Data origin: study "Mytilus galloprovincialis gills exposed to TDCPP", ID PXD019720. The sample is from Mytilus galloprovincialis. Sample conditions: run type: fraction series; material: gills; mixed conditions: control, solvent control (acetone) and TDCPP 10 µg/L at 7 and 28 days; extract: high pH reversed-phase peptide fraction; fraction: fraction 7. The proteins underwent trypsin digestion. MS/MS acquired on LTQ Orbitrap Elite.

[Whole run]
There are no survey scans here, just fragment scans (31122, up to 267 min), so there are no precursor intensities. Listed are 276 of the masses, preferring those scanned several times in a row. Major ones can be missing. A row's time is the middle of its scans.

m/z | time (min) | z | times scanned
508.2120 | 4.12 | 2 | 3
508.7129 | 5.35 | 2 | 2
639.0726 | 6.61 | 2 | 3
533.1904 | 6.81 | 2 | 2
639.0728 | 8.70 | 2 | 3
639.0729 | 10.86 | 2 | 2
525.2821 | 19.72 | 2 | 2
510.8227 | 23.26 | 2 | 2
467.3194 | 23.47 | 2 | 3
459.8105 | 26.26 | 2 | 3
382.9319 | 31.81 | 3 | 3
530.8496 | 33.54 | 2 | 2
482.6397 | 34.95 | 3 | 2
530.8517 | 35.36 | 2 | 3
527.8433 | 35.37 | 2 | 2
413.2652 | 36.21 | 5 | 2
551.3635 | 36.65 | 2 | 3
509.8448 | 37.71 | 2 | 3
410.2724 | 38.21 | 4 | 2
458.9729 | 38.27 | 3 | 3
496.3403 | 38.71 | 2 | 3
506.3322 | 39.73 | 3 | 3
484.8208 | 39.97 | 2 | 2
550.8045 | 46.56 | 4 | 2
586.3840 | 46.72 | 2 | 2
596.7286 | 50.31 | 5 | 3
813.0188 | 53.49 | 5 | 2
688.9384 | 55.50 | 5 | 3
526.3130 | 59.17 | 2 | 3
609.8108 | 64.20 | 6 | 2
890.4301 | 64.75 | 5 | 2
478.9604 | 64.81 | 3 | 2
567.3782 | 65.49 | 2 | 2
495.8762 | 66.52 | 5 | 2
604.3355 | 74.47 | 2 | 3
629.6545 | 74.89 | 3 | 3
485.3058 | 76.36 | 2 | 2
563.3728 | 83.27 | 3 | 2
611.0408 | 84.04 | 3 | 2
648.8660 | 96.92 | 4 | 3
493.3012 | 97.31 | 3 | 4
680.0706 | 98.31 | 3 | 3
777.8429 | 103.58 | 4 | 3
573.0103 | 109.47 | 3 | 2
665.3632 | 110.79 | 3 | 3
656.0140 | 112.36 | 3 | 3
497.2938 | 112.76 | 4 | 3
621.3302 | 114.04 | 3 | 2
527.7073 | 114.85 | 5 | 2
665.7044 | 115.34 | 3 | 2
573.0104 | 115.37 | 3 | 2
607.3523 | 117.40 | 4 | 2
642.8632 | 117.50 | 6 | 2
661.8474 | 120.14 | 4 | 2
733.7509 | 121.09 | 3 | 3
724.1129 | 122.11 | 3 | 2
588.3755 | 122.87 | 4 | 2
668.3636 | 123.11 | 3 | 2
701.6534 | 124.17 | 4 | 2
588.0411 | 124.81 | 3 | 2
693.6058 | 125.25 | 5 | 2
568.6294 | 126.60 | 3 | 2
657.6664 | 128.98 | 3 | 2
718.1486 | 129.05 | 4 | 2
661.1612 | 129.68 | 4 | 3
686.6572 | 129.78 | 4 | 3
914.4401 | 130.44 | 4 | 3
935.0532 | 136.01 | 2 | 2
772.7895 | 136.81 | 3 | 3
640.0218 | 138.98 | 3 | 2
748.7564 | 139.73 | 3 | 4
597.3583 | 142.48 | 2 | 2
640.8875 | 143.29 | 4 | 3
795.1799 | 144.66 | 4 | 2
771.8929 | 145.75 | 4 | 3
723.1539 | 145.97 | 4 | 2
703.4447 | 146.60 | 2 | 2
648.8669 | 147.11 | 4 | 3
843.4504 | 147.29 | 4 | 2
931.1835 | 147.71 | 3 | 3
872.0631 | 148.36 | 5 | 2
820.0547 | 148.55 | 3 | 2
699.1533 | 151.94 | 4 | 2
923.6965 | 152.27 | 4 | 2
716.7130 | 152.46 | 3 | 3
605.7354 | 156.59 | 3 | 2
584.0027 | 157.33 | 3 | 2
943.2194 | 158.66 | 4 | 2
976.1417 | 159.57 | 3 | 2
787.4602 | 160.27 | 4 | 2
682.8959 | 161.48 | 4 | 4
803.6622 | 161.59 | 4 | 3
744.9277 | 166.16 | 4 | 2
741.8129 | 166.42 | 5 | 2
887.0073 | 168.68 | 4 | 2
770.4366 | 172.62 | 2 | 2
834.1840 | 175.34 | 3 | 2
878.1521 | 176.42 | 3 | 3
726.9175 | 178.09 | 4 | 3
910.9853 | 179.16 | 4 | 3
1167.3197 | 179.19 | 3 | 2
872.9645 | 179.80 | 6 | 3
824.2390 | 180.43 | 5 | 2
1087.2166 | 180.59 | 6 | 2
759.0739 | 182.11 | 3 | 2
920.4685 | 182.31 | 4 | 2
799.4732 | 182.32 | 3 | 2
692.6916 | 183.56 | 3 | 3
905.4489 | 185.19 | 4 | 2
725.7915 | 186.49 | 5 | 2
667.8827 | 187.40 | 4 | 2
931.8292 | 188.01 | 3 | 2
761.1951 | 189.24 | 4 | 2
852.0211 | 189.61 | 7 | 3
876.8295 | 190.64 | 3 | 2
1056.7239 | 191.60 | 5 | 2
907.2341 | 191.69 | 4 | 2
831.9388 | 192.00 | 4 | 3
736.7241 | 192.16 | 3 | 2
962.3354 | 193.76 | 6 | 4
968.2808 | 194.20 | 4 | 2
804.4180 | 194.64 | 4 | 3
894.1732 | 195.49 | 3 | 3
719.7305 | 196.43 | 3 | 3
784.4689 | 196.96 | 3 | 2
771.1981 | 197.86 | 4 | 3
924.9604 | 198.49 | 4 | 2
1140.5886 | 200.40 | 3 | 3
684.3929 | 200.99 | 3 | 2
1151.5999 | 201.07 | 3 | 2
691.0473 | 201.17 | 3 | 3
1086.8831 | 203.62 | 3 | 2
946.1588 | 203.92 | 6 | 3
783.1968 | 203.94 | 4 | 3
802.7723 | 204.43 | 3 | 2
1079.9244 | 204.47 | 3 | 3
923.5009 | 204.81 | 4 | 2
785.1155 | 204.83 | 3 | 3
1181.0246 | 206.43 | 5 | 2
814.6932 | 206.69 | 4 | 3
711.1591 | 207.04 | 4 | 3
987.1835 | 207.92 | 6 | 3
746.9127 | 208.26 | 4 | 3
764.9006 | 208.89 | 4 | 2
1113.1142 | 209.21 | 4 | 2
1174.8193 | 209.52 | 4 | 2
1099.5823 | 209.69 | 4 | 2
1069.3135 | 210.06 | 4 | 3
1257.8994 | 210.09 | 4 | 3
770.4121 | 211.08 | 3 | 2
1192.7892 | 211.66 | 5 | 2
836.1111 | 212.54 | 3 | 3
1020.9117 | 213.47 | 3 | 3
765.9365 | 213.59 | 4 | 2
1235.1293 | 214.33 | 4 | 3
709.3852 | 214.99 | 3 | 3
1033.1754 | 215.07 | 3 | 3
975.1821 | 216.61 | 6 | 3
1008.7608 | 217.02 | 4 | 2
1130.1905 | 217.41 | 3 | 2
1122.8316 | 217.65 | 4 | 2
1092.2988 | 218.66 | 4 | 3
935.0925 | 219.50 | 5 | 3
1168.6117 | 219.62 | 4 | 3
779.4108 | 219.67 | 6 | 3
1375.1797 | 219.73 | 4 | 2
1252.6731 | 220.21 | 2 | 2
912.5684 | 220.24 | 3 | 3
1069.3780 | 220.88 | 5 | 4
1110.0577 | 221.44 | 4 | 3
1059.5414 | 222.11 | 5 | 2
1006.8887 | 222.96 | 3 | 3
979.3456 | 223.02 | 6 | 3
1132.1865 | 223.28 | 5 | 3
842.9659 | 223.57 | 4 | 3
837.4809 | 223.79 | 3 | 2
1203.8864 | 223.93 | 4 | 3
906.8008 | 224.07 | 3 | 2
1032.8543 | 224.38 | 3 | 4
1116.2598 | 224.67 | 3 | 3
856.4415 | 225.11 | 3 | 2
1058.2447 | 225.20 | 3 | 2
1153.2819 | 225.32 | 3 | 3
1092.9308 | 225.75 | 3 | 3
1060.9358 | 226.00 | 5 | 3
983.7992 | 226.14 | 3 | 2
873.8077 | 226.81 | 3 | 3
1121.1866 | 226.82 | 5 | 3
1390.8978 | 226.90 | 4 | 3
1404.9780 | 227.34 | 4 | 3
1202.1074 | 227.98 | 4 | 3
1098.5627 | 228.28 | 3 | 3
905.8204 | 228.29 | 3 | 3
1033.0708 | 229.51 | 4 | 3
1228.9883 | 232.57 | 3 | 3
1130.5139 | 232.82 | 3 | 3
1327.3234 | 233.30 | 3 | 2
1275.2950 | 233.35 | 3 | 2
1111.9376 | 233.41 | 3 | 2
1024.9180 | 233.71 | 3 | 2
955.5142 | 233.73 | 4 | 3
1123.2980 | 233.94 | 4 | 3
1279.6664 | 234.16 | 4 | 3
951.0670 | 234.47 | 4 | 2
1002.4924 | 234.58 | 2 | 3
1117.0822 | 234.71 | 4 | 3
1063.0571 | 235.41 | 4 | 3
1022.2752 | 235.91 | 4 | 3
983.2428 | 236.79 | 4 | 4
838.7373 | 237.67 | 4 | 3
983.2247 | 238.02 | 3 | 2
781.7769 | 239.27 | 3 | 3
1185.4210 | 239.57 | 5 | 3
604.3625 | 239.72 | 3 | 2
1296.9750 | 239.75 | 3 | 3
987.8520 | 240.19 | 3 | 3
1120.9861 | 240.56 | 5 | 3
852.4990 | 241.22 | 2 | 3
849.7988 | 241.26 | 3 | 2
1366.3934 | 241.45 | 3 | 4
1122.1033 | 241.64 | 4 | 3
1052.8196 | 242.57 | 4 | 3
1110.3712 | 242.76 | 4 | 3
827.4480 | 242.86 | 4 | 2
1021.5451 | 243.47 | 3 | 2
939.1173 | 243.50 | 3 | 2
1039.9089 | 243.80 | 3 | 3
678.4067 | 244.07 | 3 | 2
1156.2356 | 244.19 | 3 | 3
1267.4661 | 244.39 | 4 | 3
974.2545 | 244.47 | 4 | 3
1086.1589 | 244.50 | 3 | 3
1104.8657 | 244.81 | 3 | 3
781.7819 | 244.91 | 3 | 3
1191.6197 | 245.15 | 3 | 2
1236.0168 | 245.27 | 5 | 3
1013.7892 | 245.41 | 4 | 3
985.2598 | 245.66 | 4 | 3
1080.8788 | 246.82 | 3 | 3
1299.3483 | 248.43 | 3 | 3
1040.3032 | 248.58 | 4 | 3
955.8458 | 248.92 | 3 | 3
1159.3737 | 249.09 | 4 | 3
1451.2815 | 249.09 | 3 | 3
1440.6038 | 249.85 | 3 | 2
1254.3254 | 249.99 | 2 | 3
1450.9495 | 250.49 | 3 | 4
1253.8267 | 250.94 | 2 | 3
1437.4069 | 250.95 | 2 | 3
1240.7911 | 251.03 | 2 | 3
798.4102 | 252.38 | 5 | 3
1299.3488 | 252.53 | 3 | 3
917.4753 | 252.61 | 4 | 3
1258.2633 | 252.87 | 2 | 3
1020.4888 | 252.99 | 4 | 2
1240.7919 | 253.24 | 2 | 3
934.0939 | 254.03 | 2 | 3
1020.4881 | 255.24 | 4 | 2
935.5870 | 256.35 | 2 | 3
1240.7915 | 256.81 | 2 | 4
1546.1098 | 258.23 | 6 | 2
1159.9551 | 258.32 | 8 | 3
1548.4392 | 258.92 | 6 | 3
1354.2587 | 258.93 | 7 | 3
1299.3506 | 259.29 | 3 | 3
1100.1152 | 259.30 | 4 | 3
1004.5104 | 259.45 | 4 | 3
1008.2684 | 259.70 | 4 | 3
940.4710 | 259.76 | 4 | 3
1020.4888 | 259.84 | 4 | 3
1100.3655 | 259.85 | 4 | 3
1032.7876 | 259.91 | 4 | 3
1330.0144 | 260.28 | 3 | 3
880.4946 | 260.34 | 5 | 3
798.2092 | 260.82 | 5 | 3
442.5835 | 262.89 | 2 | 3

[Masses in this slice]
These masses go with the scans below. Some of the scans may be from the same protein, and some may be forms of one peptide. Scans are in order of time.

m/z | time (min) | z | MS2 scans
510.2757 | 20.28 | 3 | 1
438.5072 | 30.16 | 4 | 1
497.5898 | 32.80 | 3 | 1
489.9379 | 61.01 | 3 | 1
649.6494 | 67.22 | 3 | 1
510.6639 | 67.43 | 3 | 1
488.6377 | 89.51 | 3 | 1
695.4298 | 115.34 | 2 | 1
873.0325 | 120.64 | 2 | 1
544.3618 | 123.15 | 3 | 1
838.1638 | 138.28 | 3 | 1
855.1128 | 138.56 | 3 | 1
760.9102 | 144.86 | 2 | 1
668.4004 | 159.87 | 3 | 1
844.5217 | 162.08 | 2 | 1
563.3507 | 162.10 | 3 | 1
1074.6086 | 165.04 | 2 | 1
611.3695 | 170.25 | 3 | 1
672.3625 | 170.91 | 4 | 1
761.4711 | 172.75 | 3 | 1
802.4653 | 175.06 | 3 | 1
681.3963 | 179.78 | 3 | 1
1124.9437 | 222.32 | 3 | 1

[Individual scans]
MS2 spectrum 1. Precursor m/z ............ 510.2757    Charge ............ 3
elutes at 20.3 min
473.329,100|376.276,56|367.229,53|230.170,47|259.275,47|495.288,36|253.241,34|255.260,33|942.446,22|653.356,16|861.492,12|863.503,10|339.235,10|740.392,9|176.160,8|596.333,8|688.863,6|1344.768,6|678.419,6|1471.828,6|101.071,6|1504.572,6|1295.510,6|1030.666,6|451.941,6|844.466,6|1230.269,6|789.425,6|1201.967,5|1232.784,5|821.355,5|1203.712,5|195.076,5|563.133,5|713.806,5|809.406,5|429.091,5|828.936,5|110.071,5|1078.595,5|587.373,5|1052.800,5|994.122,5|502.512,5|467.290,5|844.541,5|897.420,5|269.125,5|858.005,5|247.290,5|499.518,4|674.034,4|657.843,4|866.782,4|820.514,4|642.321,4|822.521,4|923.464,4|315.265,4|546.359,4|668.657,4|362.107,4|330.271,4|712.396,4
Assigned peaks: 376.28 is y1; 473.33 is y2; 587.37 is y3; 789.43 is y5; 367.23 is b1; 495.29 is b2; 596.33 is b3; 653.36 is b4; 740.39 is b5; 942.45 is b7; 809.41 is b6-H2O; 339.24 is a1; 467.29 is a2; 712.40 is a5; 101.07 is imm(Q); 110.07 is imm(H); 230.17 is cleaved tag
Proposed peptide: [+229.1629]-HQTGSSDNPK[+229.1629], firm, 99%
Protein: Cilia- and flagella-associated protein 54 (MGAL_10B075057, A0A8B6BSB9)

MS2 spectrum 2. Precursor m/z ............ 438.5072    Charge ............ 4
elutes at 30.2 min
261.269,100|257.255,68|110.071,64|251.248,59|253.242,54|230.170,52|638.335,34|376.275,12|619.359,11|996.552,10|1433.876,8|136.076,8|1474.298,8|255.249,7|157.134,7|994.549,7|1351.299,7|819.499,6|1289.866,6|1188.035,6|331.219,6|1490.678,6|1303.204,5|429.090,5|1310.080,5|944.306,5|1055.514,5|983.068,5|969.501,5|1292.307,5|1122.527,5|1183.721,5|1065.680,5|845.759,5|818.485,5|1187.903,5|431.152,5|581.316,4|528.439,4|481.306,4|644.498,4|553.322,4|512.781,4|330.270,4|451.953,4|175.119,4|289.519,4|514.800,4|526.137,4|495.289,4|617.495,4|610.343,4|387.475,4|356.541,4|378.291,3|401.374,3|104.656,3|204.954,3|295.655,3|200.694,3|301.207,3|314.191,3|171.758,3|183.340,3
Assigned peaks: 376.28 is y1; 619.36 is y3; 331.22 is b1; 581.32 is b3; 638.34 is b4; 553.32 is a3; 610.34 is a4; 110.07 is imm(H); 136.08 is imm(Y); 230.17 is cleaved tag
Proposed peptide: [+229.1629]-TYSGHK[+229.1629]NEK[+229.1629], tentative, 60%
Protein: COMPASS component SWD3 (MGAL_10B060130, A0A8B6DMC0), if the peptide is right

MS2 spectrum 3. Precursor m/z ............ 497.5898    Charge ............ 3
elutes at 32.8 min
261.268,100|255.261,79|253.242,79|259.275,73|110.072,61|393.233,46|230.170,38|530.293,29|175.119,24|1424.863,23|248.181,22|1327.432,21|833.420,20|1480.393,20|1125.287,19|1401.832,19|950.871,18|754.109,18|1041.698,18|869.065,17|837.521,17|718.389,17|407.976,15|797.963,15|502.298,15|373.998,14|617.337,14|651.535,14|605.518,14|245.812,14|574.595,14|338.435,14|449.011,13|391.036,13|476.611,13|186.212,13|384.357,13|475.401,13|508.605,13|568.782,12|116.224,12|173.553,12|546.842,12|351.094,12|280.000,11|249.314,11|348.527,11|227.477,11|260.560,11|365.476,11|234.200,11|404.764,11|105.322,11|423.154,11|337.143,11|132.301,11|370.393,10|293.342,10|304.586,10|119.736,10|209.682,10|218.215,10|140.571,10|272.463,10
Assigned peaks: 175.12 is y1; 617.34 is y5; 718.39 is y6; 833.42 is y7; 393.23 is b1; 530.29 is b2; 502.30 is a2; 110.07 is imm(H); 230.17 is cleaved tag
Proposed peptide: [+229.1629]-YHQDTSIQNR, firm, 99%
Protein: VWFA domain-containing protein (MGAL_10B018317, A0A8B6DFP5)

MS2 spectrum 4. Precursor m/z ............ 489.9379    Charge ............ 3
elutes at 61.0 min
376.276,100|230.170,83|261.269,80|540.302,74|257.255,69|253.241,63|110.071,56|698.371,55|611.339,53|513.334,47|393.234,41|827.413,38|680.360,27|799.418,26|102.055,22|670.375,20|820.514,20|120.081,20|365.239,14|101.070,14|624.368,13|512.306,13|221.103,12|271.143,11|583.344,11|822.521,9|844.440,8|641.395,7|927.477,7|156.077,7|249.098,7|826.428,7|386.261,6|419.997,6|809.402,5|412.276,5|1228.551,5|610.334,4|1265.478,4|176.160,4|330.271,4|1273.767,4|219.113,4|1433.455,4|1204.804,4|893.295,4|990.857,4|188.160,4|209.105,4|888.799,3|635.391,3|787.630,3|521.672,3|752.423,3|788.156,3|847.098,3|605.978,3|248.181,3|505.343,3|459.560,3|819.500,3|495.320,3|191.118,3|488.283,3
Assigned peaks: 376.28 is y1; 513.33 is y2; 641.40 is y3; 393.23 is b1; 540.30 is b2; 611.34 is b3; 698.37 is b4; 827.41 is b5; 624.37 is y3-NH3; 752.42 is y4-H2O; 680.36 is b4-H2O; 809.40 is b5-H2O; 365.24 is a1; 512.31 is a2; 583.34 is a3; 670.38 is a4; 799.42 is a5; 191.12 is int FA-CO; 219.11 is int FA; 101.07 is imm(Q); 102.06 is imm(E); 110.07 is imm(H); 120.08 is imm(F); 230.17 is cleaved tag
Proposed peptide: [+229.1629]-YFASEQHK[+229.1629], firm, 99%
Protein: 3-hydroxyanthranilate 3,4-dioxygenase (MGAL_10B064668, A0A8B6H4A0)

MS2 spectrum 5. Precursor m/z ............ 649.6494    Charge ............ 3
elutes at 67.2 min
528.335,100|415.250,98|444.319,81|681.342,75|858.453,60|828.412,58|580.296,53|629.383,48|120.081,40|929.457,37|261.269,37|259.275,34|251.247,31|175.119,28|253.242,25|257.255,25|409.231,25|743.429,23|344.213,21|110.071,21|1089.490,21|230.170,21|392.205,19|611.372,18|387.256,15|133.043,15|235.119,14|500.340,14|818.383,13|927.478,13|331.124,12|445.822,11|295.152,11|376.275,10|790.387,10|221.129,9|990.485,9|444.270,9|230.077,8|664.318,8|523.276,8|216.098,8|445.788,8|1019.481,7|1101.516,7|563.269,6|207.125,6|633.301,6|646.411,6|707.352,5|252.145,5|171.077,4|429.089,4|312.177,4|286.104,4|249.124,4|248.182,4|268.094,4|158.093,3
Assigned peaks: 175.12 is y1; 312.18 is y2; 409.23 is y3; 523.28 is y4; 580.30 is y5; 681.34 is y6; 828.41 is y7; 929.46 is y8; 1089.49 is y9; 344.21 is b1; 415.25 is b2; 528.34 is b3; 629.38 is b4; 743.43 is b5; 858.45 is b6; 158.09 is y1-NH3; 295.15 is y2-NH3; 392.21 is y3-NH3; 563.27 is y5-NH3; 664.32 is y6-NH3; 611.37 is b4-H2O; 1101.52 is b8-H2O; 387.26 is a2; 500.34 is a3; 207.13 is int PH-CO; 216.10 is int TN; 221.13 is int TF-CO; 230.08 is int ND; 235.12 is int PH; 249.12 is int TF; 331.12 is int TND; 110.07 is imm(H); 120.08 is imm(F); 133.04 is imm(C(cam)); 230.17 is cleaved tag
Proposed peptide: [+229.1629]-NAITNDC[+57.0215]TFTGNPHR, firm, 99%
Protein: Uncharacterized protein (MGAL_10B025067, A0A8B6BE56)

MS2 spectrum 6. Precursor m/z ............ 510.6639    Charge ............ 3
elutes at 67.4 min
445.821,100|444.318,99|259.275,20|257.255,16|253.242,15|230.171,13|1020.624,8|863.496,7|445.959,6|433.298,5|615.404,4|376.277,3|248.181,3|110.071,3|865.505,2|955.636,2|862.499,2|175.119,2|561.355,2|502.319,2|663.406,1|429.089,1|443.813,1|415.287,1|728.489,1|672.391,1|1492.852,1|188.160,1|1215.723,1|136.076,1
Assigned peaks: 376.28 is y1; 433.30 is y2; 561.36 is y3; 415.29 is b2; 502.32 is b3; 615.40 is b4; 728.49 is b5; 672.39 is y4-NH3; 230.17 is cleaved tag
Proposed peptide: K[+229.1629]GSILIQQGK[+229.1629], fair, 75%; alternatively [+229.1629]-KGSILIQQGK[+229.1629], speculative, 10%
These differ only in where the modification sits.
Protein: Mitochondrial import receptor subunit TOM70 (MGAL_10B059104, A0A8B6EBS0)

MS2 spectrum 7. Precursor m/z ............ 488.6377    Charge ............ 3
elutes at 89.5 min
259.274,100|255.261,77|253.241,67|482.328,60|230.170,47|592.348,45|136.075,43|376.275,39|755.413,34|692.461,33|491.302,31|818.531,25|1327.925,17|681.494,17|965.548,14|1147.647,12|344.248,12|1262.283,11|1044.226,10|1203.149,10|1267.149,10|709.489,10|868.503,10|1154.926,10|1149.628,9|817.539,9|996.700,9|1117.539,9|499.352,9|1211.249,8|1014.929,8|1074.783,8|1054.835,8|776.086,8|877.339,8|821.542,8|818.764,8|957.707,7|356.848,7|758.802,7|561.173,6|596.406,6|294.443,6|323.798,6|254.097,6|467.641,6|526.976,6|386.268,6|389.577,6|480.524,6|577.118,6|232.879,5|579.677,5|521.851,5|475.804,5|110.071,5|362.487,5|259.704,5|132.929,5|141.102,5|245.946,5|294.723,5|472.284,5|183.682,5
Assigned peaks: 376.28 is y1; 491.30 is y2; 592.35 is y3; 755.41 is y4; 868.50 is y5; 965.55 is y6; 386.27 is b1; 499.35 is b2; 596.41 is b3; 709.49 is b4; 482.33 is b2-NH3; 692.46 is b4-NH3; 681.49 is a4; 136.08 is imm(Y); 230.17 is cleaved tag
Proposed peptide: [+229.1629]-RLPIYTDK[+229.1629], firm, 99%
Protein: Myosin heavy chain (MGAL_10B091605, A0A8B6F4D6)

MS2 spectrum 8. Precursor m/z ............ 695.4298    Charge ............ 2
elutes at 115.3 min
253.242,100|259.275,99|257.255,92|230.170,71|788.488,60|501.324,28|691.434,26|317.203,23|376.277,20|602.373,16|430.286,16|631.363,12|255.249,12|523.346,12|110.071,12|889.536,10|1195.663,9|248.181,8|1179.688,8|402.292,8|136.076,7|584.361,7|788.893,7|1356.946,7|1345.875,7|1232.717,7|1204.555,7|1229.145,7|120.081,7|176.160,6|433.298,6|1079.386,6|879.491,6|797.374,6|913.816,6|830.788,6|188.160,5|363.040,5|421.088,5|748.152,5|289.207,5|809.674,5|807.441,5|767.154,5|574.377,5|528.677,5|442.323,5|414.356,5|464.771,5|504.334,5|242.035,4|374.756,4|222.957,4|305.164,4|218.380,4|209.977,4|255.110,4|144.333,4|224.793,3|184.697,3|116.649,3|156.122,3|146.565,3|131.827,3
Assigned peaks: 376.28 is y1; 523.35 is y2; 691.43 is y4; 788.49 is y5; 889.54 is y6; 317.20 is b1; 430.29 is b2; 501.32 is b3; 602.37 is b4; 584.36 is b4-H2O; 289.21 is a1; 402.29 is a2; 574.38 is a4; 120.08 is imm(F); 230.17 is cleaved tag
Proposed peptide: [+229.1629]-SIATPPAFK[+229.1629], firm, 99%
Protein: Methylthioribulose-1-phosphate dehydratase (MGAL_10B056866, A0A8B6D6Q3)

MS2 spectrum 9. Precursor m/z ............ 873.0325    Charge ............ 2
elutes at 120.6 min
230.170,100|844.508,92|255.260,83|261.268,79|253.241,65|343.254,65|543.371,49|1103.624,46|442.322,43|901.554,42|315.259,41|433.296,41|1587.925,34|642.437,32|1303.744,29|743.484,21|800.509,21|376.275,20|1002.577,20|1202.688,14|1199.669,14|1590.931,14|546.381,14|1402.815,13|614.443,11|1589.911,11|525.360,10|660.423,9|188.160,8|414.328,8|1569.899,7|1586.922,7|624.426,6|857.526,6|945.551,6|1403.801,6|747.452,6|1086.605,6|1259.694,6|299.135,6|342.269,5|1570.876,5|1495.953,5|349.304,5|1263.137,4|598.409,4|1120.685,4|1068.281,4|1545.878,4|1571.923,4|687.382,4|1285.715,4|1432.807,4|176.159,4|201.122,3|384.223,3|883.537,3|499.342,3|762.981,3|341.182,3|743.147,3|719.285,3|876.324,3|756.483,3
Assigned peaks: 376.28 is y1; 433.30 is y2; 546.38 is y3; 660.42 is y4; 747.45 is y5; 844.51 is y6; 945.55 is y7; 1002.58 is y8; 1103.62 is y9; 1202.69 is y10; 1303.74 is y11; 1402.82 is y12; 343.25 is b1; 442.32 is b2; 543.37 is b3; 642.44 is b4; 743.48 is b5; 800.51 is b6; 901.55 is b7; 1086.61 is y9-NH3; 525.36 is b3-H2O; 624.43 is b4-H2O; 883.54 is b7-H2O; 315.26 is a1; 414.33 is a2; 614.44 is a4; 201.12 is int VT; 299.14 is int PSN; 230.17 is cleaved tag
Proposed peptide: [+229.1629]-IVTVTGTPSNIGK[+229.1629], firm, 99%
Protein: RNA-binding protein Nova (MGAL_10B056144, A0A8B6DHI6)

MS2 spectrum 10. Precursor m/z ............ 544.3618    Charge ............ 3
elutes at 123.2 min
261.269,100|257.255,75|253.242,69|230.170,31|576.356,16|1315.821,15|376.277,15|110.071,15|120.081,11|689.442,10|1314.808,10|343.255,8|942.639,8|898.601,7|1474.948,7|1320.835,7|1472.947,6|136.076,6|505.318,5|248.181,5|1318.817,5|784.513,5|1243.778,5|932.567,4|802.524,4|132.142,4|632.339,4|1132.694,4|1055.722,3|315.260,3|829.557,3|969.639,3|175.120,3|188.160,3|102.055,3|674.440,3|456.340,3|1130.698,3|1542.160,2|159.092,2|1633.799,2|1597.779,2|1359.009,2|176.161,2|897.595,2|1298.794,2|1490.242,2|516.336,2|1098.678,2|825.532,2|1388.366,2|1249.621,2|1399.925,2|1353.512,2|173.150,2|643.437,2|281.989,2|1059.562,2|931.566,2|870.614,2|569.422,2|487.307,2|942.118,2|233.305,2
Assigned peaks: 376.28 is y1; 505.32 is y2; 576.36 is y3; 689.44 is y4; 802.52 is y5; 931.57 is y6; 343.26 is b1; 829.56 is b3; 942.64 is b4; 1055.72 is b5; 487.31 is y2-H2O; 784.51 is y5-H2O; 315.26 is a1; 102.06 is imm(E); 230.17 is cleaved tag
Proposed peptide: [+229.1629]-LK[+229.1629]ELIAEK[+229.1629], firm, 99%
Protein: Thioredoxin (MGAL_10B075704, A0A8B6HLR6)

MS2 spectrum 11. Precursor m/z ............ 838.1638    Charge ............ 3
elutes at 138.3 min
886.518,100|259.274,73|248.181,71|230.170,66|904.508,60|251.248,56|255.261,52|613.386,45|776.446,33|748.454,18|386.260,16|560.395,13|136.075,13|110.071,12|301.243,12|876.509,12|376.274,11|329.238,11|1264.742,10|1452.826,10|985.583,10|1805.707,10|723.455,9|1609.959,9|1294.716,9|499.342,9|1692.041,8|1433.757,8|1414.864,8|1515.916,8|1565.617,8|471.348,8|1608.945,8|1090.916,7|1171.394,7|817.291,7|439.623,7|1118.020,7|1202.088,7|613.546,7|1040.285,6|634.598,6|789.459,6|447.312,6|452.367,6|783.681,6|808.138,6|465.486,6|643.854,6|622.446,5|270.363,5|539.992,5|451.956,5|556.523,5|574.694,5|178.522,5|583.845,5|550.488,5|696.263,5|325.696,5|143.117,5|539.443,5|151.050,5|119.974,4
Assigned peaks: -
Proposed peptide: no peptide assigned

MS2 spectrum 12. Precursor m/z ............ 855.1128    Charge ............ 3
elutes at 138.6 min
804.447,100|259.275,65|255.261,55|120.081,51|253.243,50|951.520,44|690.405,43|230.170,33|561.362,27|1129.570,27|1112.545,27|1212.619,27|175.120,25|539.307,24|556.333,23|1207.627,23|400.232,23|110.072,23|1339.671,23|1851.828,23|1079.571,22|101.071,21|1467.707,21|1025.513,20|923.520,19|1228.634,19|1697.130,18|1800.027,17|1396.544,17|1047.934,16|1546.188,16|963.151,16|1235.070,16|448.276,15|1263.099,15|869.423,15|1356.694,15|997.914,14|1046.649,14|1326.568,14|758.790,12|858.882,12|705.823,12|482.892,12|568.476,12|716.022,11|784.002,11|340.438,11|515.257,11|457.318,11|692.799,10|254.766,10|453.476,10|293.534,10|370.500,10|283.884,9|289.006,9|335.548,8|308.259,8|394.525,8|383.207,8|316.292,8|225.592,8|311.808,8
Assigned peaks: 175.12 is y1; 400.23 is y3; 556.33 is y4; 1129.57 is y10; 1228.63 is y11; 1356.69 is y12; 448.28 is b2; 561.36 is b3; 690.41 is b4; 804.45 is b5; 951.52 is b6; 1079.57 is b7; 1207.63 is b8; 383.21 is y3-NH3; 539.31 is y4-NH3; 869.42 is y7-NH3; 1025.51 is y9-NH3; 1112.55 is y10-NH3; 1339.67 is y12-NH3; 923.52 is a6; 101.07 is imm(Q); 120.08 is imm(F); 230.17 is cleaved tag
Proposed peptide: [+229.1629]-AFLENFQQQVSGVSQDRPQR, firm, 99%
Protein: RING-type E3 ubiquitin transferase (MGAL_10B063513, A0A8B6GP27)

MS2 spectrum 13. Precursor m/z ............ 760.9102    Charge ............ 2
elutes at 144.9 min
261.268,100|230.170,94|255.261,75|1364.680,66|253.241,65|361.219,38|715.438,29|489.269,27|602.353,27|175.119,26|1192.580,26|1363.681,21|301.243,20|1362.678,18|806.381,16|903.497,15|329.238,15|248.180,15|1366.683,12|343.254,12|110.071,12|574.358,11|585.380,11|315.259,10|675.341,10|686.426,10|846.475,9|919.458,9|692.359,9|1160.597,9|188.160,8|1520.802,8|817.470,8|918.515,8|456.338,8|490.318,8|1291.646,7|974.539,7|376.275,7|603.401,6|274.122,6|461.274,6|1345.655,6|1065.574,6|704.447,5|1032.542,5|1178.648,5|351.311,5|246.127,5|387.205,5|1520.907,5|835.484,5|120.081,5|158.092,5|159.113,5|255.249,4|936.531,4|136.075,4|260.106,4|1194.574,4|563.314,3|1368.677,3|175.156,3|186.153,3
Assigned peaks: 175.12 is y1; 361.22 is y3; 675.34 is y7; 806.38 is y8; 919.46 is y9; 1032.54 is y10; 1192.58 is y11; 329.24 is b1; 489.27 is b2; 602.35 is b3; 715.44 is b4; 846.48 is b5; 903.50 is b6; 974.54 is b7; 1160.60 is b9; 158.09 is y1-NH3; 301.24 is a1; 461.27 is a2; 574.36 is a3; 1520.80 is parent; 260.11 is int MGA; 387.21 is int C[+57.0215]LI; 230.17 is cleaved tag
Proposed peptide: [+229.1629]-VC[+57.0215]LIMGAADSVR, firm, 99%
Protein: RNA-binding protein Nova (MGAL_10B056144, A0A8B6DHI6)
Looks chimeric with: [+229.1629]-LLETMTINK[+229.1629] [z=2] - 376.28 is y1; 456.34 is b2; 490.32 is y2; 585.38 is b3; 603.40 is y3; 686.43 is b4; 704.45 is y4; 817.47 is b5; 835.48 is y5; 918.52 is b6; 1065.57 is y7

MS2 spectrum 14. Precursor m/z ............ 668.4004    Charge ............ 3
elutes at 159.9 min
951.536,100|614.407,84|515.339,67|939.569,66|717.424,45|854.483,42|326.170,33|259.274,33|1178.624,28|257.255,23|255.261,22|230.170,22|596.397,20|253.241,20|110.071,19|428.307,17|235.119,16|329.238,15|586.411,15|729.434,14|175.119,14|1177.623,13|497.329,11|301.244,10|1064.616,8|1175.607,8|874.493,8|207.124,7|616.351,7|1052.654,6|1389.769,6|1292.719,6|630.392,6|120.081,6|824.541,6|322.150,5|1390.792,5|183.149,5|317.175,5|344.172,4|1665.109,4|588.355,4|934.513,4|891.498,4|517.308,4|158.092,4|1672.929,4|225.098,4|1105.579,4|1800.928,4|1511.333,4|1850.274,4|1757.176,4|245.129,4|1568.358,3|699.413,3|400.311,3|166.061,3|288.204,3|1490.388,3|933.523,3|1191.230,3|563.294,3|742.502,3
Assigned peaks: 175.12 is y1; 288.20 is y2; 517.31 is y4; 630.39 is y5; 717.42 is y6; 854.48 is y7; 951.54 is y8; 1064.62 is y9; 1292.72 is y11; 329.24 is b1; 428.31 is b2; 515.34 is b3; 614.41 is b4; 824.54 is b6; 939.57 is b7; 1052.65 is b8; 158.09 is y1-NH3; 699.41 is y6-H2O; 933.52 is y8-H2O; 934.51 is y8-NH3; 497.33 is b3-H2O; 596.40 is b4-H2O; 301.24 is a1; 400.31 is a2; 586.41 is a4; 207.12 is int PH-CO; 225.10 is int HS; 235.12 is int PH; 322.15 is int PHS; 326.17 is int PLD; 563.29 is int PHSLQ; 110.07 is imm(H); 230.17 is cleaved tag
Proposed peptide: [+229.1629]-VVSVPLDIPHSLQTLR, firm, 99%
Protein: Cilia- and flagella-associated protein 54 (MGAL_10B075057, A0A8B6BSB9)

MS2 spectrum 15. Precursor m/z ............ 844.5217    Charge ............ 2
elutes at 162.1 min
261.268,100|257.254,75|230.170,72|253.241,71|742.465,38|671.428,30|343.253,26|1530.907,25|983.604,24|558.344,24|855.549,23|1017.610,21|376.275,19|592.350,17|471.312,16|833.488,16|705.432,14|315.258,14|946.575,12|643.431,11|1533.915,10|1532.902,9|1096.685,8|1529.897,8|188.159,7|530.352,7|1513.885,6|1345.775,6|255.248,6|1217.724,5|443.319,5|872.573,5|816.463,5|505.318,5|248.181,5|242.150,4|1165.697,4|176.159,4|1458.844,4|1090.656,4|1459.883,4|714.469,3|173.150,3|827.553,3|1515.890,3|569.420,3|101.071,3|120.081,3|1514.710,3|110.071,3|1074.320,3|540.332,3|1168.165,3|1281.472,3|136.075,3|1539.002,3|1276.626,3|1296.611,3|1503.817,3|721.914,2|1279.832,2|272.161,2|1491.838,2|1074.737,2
Assigned peaks: 376.28 is y1; 505.32 is y2; 592.35 is y3; 705.43 is y4; 833.49 is y5; 946.58 is y6; 1017.61 is y7; 1217.72 is y9; 1345.78 is y10; 343.25 is b1; 471.31 is b2; 558.34 is b3; 671.43 is b4; 742.47 is b5; 855.55 is b6; 983.60 is b7; 1096.69 is b8; 816.46 is y5-NH3; 540.33 is b3-H2O; 315.26 is a1; 443.32 is a2; 530.35 is a3; 643.43 is a4; 714.47 is a5; 827.55 is a6; 242.15 is int LQ; 272.16 is int SLA; 101.07 is imm(Q); 230.17 is cleaved tag
Proposed peptide: [+229.1629]-LQSLALQLSEK[+229.1629], firm, 99%
Protein: Eukaryotic translation initiation factor 3 subunit C (MGAL_10B020145, A0A8B6D4L3)

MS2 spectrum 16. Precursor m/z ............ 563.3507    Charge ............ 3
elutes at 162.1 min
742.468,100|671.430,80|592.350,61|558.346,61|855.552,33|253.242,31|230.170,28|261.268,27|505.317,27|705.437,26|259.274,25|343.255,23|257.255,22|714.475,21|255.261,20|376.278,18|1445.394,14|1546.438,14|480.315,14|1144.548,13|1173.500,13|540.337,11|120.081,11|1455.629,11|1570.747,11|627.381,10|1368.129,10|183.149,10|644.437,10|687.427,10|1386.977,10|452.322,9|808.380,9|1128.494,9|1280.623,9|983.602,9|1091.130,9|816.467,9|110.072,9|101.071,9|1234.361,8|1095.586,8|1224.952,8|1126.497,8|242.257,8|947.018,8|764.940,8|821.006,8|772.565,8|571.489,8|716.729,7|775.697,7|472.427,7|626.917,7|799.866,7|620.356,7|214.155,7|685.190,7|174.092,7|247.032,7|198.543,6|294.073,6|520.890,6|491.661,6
The same neutral mass as scan 15, in a different charge state and at about the same time. The peaks in common include scan 15's b4, b5, b6, b7, y1, y2, y3 and y4.
Assigned peaks: 376.28 is y1; 505.32 is y2; 592.35 is y3; 705.44 is y4; 343.26 is b1; 558.35 is b3; 671.43 is b4; 742.47 is b5; 855.55 is b6; 983.60 is b7; 687.43 is y4-H2O; 816.47 is y5-NH3; 540.34 is b3-H2O; 714.48 is a5; 101.07 is imm(Q); 230.17 is cleaved tag
Proposed peptide: [+229.1629]-LQSLALQLSEK[+229.1629], firm, 99%
Protein: Eukaryotic translation initiation factor 3 subunit C (MGAL_10B020145, A0A8B6D4L3)

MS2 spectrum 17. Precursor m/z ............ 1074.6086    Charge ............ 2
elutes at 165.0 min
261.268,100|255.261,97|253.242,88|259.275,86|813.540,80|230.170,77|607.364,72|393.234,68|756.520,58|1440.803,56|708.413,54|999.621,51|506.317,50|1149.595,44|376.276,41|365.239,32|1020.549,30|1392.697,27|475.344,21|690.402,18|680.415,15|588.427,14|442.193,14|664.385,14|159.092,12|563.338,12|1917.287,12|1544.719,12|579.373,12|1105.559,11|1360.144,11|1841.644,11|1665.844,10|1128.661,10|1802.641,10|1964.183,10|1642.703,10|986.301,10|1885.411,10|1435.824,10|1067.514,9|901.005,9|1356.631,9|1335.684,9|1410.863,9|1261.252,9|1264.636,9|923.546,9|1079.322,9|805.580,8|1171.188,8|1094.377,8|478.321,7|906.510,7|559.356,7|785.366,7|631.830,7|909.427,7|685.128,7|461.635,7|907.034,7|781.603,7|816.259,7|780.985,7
Assigned peaks: 376.28 is y1; 475.34 is y2; 588.43 is y3; 756.52 is y5; 813.54 is y6; 999.62 is y7; 1128.66 is y8; 1440.80 is y11; 393.23 is b1; 506.32 is b2; 607.36 is b3; 708.41 is b4; 906.51 is b6; 1020.55 is b7; 1149.60 is b8; 1335.68 is b9; 1392.70 is b10; 690.40 is b4-H2O; 365.24 is a1; 478.32 is a2; 579.37 is a3; 680.42 is a4; 442.19 is int PTNE; 159.09 is imm(W); 230.17 is cleaved tag
Proposed peptide: [+229.1629]-YLTTPTNEWGPALVK[+229.1629], firm, 99%
Protein: Transporter (MGAL_10B083936, A0A8B6D558)

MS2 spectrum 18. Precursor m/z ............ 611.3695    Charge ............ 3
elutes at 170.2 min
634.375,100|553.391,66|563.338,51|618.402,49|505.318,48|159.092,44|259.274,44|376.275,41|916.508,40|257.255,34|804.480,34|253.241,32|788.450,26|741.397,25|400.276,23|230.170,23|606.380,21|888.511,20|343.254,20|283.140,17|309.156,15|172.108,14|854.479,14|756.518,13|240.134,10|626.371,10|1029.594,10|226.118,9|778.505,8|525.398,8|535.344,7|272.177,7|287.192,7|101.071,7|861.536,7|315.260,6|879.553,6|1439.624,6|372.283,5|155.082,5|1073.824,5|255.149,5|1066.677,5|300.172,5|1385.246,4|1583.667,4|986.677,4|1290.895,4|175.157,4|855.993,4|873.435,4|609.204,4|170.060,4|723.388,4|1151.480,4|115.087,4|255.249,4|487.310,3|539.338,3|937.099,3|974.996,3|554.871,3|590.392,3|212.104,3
Assigned peaks: 376.28 is y1; 539.34 is y2; 626.37 is y3; 741.40 is y4; 854.48 is y5; 343.25 is b1; 553.39 is b3; 778.51 is b5; 879.55 is b6; 723.39 is y4-H2O; 861.54 is b6-H2O; 315.26 is a1; 525.40 is a3; 101.07 is imm(Q); 230.17 is cleaved tag
Proposed peptide: [+229.1629]-IPLPQTVIDSYK[+229.1629], firm, 99%
Protein: Mitochondrial import receptor subunit TOM70 (MGAL_10B059104, A0A8B6EBS0)

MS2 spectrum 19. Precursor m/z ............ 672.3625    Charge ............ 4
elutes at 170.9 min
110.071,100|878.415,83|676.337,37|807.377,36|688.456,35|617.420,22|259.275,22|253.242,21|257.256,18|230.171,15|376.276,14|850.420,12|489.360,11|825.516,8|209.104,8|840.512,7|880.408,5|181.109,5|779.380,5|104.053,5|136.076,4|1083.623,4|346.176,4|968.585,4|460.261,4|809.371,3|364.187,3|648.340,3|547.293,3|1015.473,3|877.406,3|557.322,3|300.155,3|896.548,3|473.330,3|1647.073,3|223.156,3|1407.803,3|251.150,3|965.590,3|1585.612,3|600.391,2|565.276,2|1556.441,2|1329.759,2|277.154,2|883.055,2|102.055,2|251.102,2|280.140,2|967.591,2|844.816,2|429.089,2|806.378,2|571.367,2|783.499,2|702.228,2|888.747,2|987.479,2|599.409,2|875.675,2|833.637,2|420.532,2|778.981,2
Assigned peaks: 376.28 is y1; 489.36 is y2; 617.42 is y3; 688.46 is y4; 825.52 is y5; 896.55 is y6; 967.59 is y7; 460.26 is b2; 547.29 is b3; 676.34 is b4; 807.38 is b5; 878.42 is b6; 1015.47 is b7; 599.41 is y3-H2O; 600.39 is y3-NH3; 648.34 is a4; 779.38 is a5; 850.42 is a6; 987.48 is a7; 181.11 is int AH-CO; 209.10 is int AH; 223.16 is int HL-CO; 251.10 is int YS; 251.15 is int HL; 277.15 is int LY; 280.14 is int AAH; 300.16 is int LDA; 346.18 is int LYS-H2O; 364.19 is int LYS; 102.06 is imm(E); 104.05 is imm(M); 110.07 is imm(H); 136.08 is imm(Y); 230.17 is cleaved tag
Proposed peptide: [+229.1629]-TESEMAHLYSLLDAAHAQLK[+229.1629], firm, 99%
Protein: Mitochondrial import receptor subunit TOM70 (MGAL_10B059104, A0A8B6EBS0)

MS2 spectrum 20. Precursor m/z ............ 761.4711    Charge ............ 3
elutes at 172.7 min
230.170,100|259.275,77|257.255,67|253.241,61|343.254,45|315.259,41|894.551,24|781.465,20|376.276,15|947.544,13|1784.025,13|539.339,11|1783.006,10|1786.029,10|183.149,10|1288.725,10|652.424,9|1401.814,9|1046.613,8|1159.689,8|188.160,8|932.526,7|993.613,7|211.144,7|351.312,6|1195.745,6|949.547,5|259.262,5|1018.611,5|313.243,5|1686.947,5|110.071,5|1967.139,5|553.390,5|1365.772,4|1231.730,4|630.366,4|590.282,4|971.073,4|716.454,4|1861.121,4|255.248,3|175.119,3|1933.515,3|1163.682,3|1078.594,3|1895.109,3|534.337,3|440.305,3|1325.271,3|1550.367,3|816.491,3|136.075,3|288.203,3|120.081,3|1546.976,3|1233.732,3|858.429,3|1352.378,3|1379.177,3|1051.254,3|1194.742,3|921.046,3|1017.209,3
Assigned peaks: 376.28 is y1; 539.34 is y2; 652.42 is y3; 781.47 is y4; 894.55 is y5; 993.61 is y6; 343.25 is b1; 440.31 is b2; 553.39 is b3; 716.45 is b4; 932.53 is b6; 315.26 is a1; 590.28 is int PIYTD; 947.54 is int PIYTDK[+229.1629]; 136.08 is imm(Y); 230.17 is cleaved tag
Proposed peptide: [+229.1629]-LPIYTDK[+229.1629]VIELYK[+229.1629], firm, 99%
Protein: Myosin heavy chain (MGAL_10B091605, A0A8B6F4D6)

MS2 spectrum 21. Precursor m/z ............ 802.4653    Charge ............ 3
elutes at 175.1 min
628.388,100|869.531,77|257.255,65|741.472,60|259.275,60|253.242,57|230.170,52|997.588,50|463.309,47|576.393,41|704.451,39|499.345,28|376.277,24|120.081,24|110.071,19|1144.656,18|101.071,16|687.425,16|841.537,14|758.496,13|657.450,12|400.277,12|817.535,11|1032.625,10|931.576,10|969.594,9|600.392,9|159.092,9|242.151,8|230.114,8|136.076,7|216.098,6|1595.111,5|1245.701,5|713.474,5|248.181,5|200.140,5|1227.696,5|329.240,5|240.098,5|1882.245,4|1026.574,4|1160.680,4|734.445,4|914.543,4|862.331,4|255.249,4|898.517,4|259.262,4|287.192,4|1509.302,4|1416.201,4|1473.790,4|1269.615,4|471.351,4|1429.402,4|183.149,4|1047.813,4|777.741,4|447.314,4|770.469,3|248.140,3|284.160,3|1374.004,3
Assigned peaks: 376.28 is y1; 463.31 is y2; 576.39 is y3; 704.45 is y4; 817.54 is y5; 931.58 is y6; 1032.63 is y7; 1160.68 is y8; 287.19 is b1; 400.28 is b2; 499.35 is b3; 628.39 is b4; 741.47 is b5; 869.53 is b6; 997.59 is b7; 1144.66 is b8; 1245.70 is b9; 687.43 is y4-NH3; 1227.70 is b9-H2O; 471.35 is a3; 600.39 is a4; 713.47 is a5; 841.54 is a6; 969.59 is a7; 216.10 is int TN; 230.11 is int TQ; 242.15 is int LQ; 101.07 is imm(Q); 120.08 is imm(F); 230.17 is cleaved tag
Proposed peptide: [+229.1629]-GIVELQQFTQTNIQISK[+229.1629], firm, 99%
Protein: RNA-binding protein Nova (MGAL_10B056144, A0A8B6DHI6)

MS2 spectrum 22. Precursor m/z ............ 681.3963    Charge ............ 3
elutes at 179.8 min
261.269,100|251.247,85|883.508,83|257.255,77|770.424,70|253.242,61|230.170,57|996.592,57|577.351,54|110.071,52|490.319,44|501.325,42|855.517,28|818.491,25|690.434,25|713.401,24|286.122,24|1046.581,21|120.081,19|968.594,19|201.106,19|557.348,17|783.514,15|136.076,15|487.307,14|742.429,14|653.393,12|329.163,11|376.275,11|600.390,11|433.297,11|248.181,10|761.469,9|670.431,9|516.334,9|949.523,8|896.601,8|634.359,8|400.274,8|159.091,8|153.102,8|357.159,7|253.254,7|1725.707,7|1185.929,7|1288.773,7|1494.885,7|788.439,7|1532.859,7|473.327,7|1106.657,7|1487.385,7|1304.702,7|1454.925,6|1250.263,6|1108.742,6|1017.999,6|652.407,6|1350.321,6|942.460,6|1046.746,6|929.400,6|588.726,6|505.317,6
Assigned peaks: 376.28 is y1; 433.30 is y2; 490.32 is y3; 577.35 is y4; 690.43 is y5; 761.47 is y6; 818.49 is y7; 949.52 is y8; 1046.58 is y9; 400.27 is b2; 501.33 is b3; 713.40 is b5; 770.42 is b6; 883.51 is b7; 996.59 is b8; 473.33 is a3; 742.43 is a6; 855.52 is a7; 968.59 is a8; 286.12 is int PMG; 357.16 is int PMGA; 230.17 is cleaved tag
Proposed peptide: [+229.1629]-GLTPN[+0.9840]GLLPMGALSGGK[+229.1629], firm, 98%
Protein: Serine/threonine-protein phosphatase (MGAL_10B038442, A0A8B6EPD3)

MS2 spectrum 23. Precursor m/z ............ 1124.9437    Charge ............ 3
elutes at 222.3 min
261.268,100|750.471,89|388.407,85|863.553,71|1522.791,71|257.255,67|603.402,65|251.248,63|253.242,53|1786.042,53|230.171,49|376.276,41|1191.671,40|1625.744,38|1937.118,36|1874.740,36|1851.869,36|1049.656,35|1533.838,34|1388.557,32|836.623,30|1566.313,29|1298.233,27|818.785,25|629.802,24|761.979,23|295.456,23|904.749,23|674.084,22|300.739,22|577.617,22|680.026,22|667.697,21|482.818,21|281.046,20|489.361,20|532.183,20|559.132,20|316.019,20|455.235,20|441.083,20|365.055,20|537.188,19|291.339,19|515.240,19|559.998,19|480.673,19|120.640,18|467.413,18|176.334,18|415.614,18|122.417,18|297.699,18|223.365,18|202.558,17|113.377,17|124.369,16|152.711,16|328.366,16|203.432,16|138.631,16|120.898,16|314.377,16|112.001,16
Assigned peaks: 376.28 is y1; 489.36 is y2; 603.40 is y3; 750.47 is y4; 863.55 is y5; 1049.66 is y7; 1191.67 is b6; 1522.79 is b9; 230.17 is cleaved tag
Proposed peptide: [+229.1629]-FNK[+229.1629]VEDMAELTC[+57.0215]LNEASVLFNLK[+229.1629], good, 90%
Protein: Myosin heavy chain (MGAL_10B091605, A0A8B6F4D6)

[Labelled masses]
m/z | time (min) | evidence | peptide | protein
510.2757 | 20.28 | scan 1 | [+229.1629]-HQTGSSDNPK[+229.1629] | Cilia- and flagella-associated protein 54 (A0A8B6BSB9)
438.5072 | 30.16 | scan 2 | [+229.1629]-TYSGHK[+229.1629]NEK[+229.1629] (uncertain) | COMPASS component SWD3 (A0A8B6DMC0), if the peptide is right
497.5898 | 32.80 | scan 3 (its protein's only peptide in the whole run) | [+229.1629]-YHQDTSIQNR | VWFA domain-containing protein (A0A8B6DFP5) (rests on one peptide)
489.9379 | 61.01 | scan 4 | [+229.1629]-YFASEQHK[+229.1629] | 3-hydroxyanthranilate 3,4-dioxygenase (A0A8B6H4A0)
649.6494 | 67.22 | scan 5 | [+229.1629]-NAITNDC[+57.0215]TFTGNPHR | Uncharacterized protein (A0A8B6BE56)
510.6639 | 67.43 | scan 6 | K[+229.1629]GSILIQQGK[+229.1629] (site uncertain) | Mitochondrial import receptor subunit TOM70 (A0A8B6EBS0)
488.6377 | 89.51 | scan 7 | [+229.1629]-RLPIYTDK[+229.1629] | Myosin heavy chain (A0A8B6F4D6)
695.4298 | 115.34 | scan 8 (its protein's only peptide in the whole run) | [+229.1629]-SIATPPAFK[+229.1629] | Methylthioribulose-1-phosphate dehydratase (A0A8B6D6Q3) (rests on one peptide)
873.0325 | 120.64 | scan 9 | [+229.1629]-IVTVTGTPSNIGK[+229.1629] | RNA-binding protein Nova (A0A8B6DHI6)
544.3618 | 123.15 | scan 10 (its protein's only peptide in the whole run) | [+229.1629]-LK[+229.1629]ELIAEK[+229.1629] | Thioredoxin (A0A8B6HLR6) (rests on one peptide)
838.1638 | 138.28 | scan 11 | unknown | -
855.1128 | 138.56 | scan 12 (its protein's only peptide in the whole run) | [+229.1629]-AFLENFQQQVSGVSQDRPQR | RING-type E3 ubiquitin transferase (A0A8B6GP27) (rests on one peptide)
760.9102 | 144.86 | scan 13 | [+229.1629]-VC[+57.0215]LIMGAADSVR | RNA-binding protein Nova (A0A8B6DHI6)
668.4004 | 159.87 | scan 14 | [+229.1629]-VVSVPLDIPHSLQTLR | Cilia- and flagella-associated protein 54 (A0A8B6BSB9)
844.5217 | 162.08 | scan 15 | [+229.1629]-LQSLALQLSEK[+229.1629] | Eukaryotic translation initiation factor 3 subunit C (A0A8B6D4L3)
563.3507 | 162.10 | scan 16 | [+229.1629]-LQSLALQLSEK[+229.1629] | Eukaryotic translation initiation factor 3 subunit C (A0A8B6D4L3)
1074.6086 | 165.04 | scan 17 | [+229.1629]-YLTTPTNEWGPALVK[+229.1629] | Transporter (A0A8B6D558)
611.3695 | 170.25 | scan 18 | [+229.1629]-IPLPQTVIDSYK[+229.1629] | Mitochondrial import receptor subunit TOM70 (A0A8B6EBS0)
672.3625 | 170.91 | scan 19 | [+229.1629]-TESEMAHLYSLLDAAHAQLK[+229.1629] | Mitochondrial import receptor subunit TOM70 (A0A8B6EBS0)
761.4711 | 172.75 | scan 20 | [+229.1629]-LPIYTDK[+229.1629]VIELYK[+229.1629] | Myosin heavy chain (A0A8B6F4D6)
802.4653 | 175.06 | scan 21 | [+229.1629]-GIVELQQFTQTNIQISK[+229.1629] | RNA-binding protein Nova (A0A8B6DHI6)
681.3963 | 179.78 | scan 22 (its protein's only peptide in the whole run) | [+229.1629]-GLTPN[+0.9840]GLLPMGALSGGK[+229.1629] | Serine/threonine-protein phosphatase (A0A8B6EPD3) (rests on one peptide)
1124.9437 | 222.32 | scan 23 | [+229.1629]-FNK[+229.1629]VEDMAELTC[+57.0215]LNEASVLFNLK[+229.1629] | Myosin heavy chain (A0A8B6F4D6)

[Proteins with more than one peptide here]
- Scans 1 and 14: 2 peptides of Cilia- and flagella-associated protein 54 (MGAL_10B075057, A0A8B6BSB9). These scans cover residues 566-575 and 1907-1922 of its 2968 residues.
- Scans 6, 18 and 19: 3 peptides of Mitochondrial import receptor subunit TOM70 (MGAL_10B059104, A0A8B6EBS0). These scans cover residues 361-370, 448-459 and 570-589 of its 607 residues.
- Scans 7, 20 and 23: 3 peptides of Myosin heavy chain (MGAL_10B091605, A0A8B6F4D6). These scans cover residues 87-109 and 133-146 of its 216 residues.
- Scans 9, 13 and 21: 3 peptides of RNA-binding protein Nova (MGAL_10B056144, A0A8B6DHI6). These scans cover residues 92-103, 542-558 and 570-582 of its 604 residues.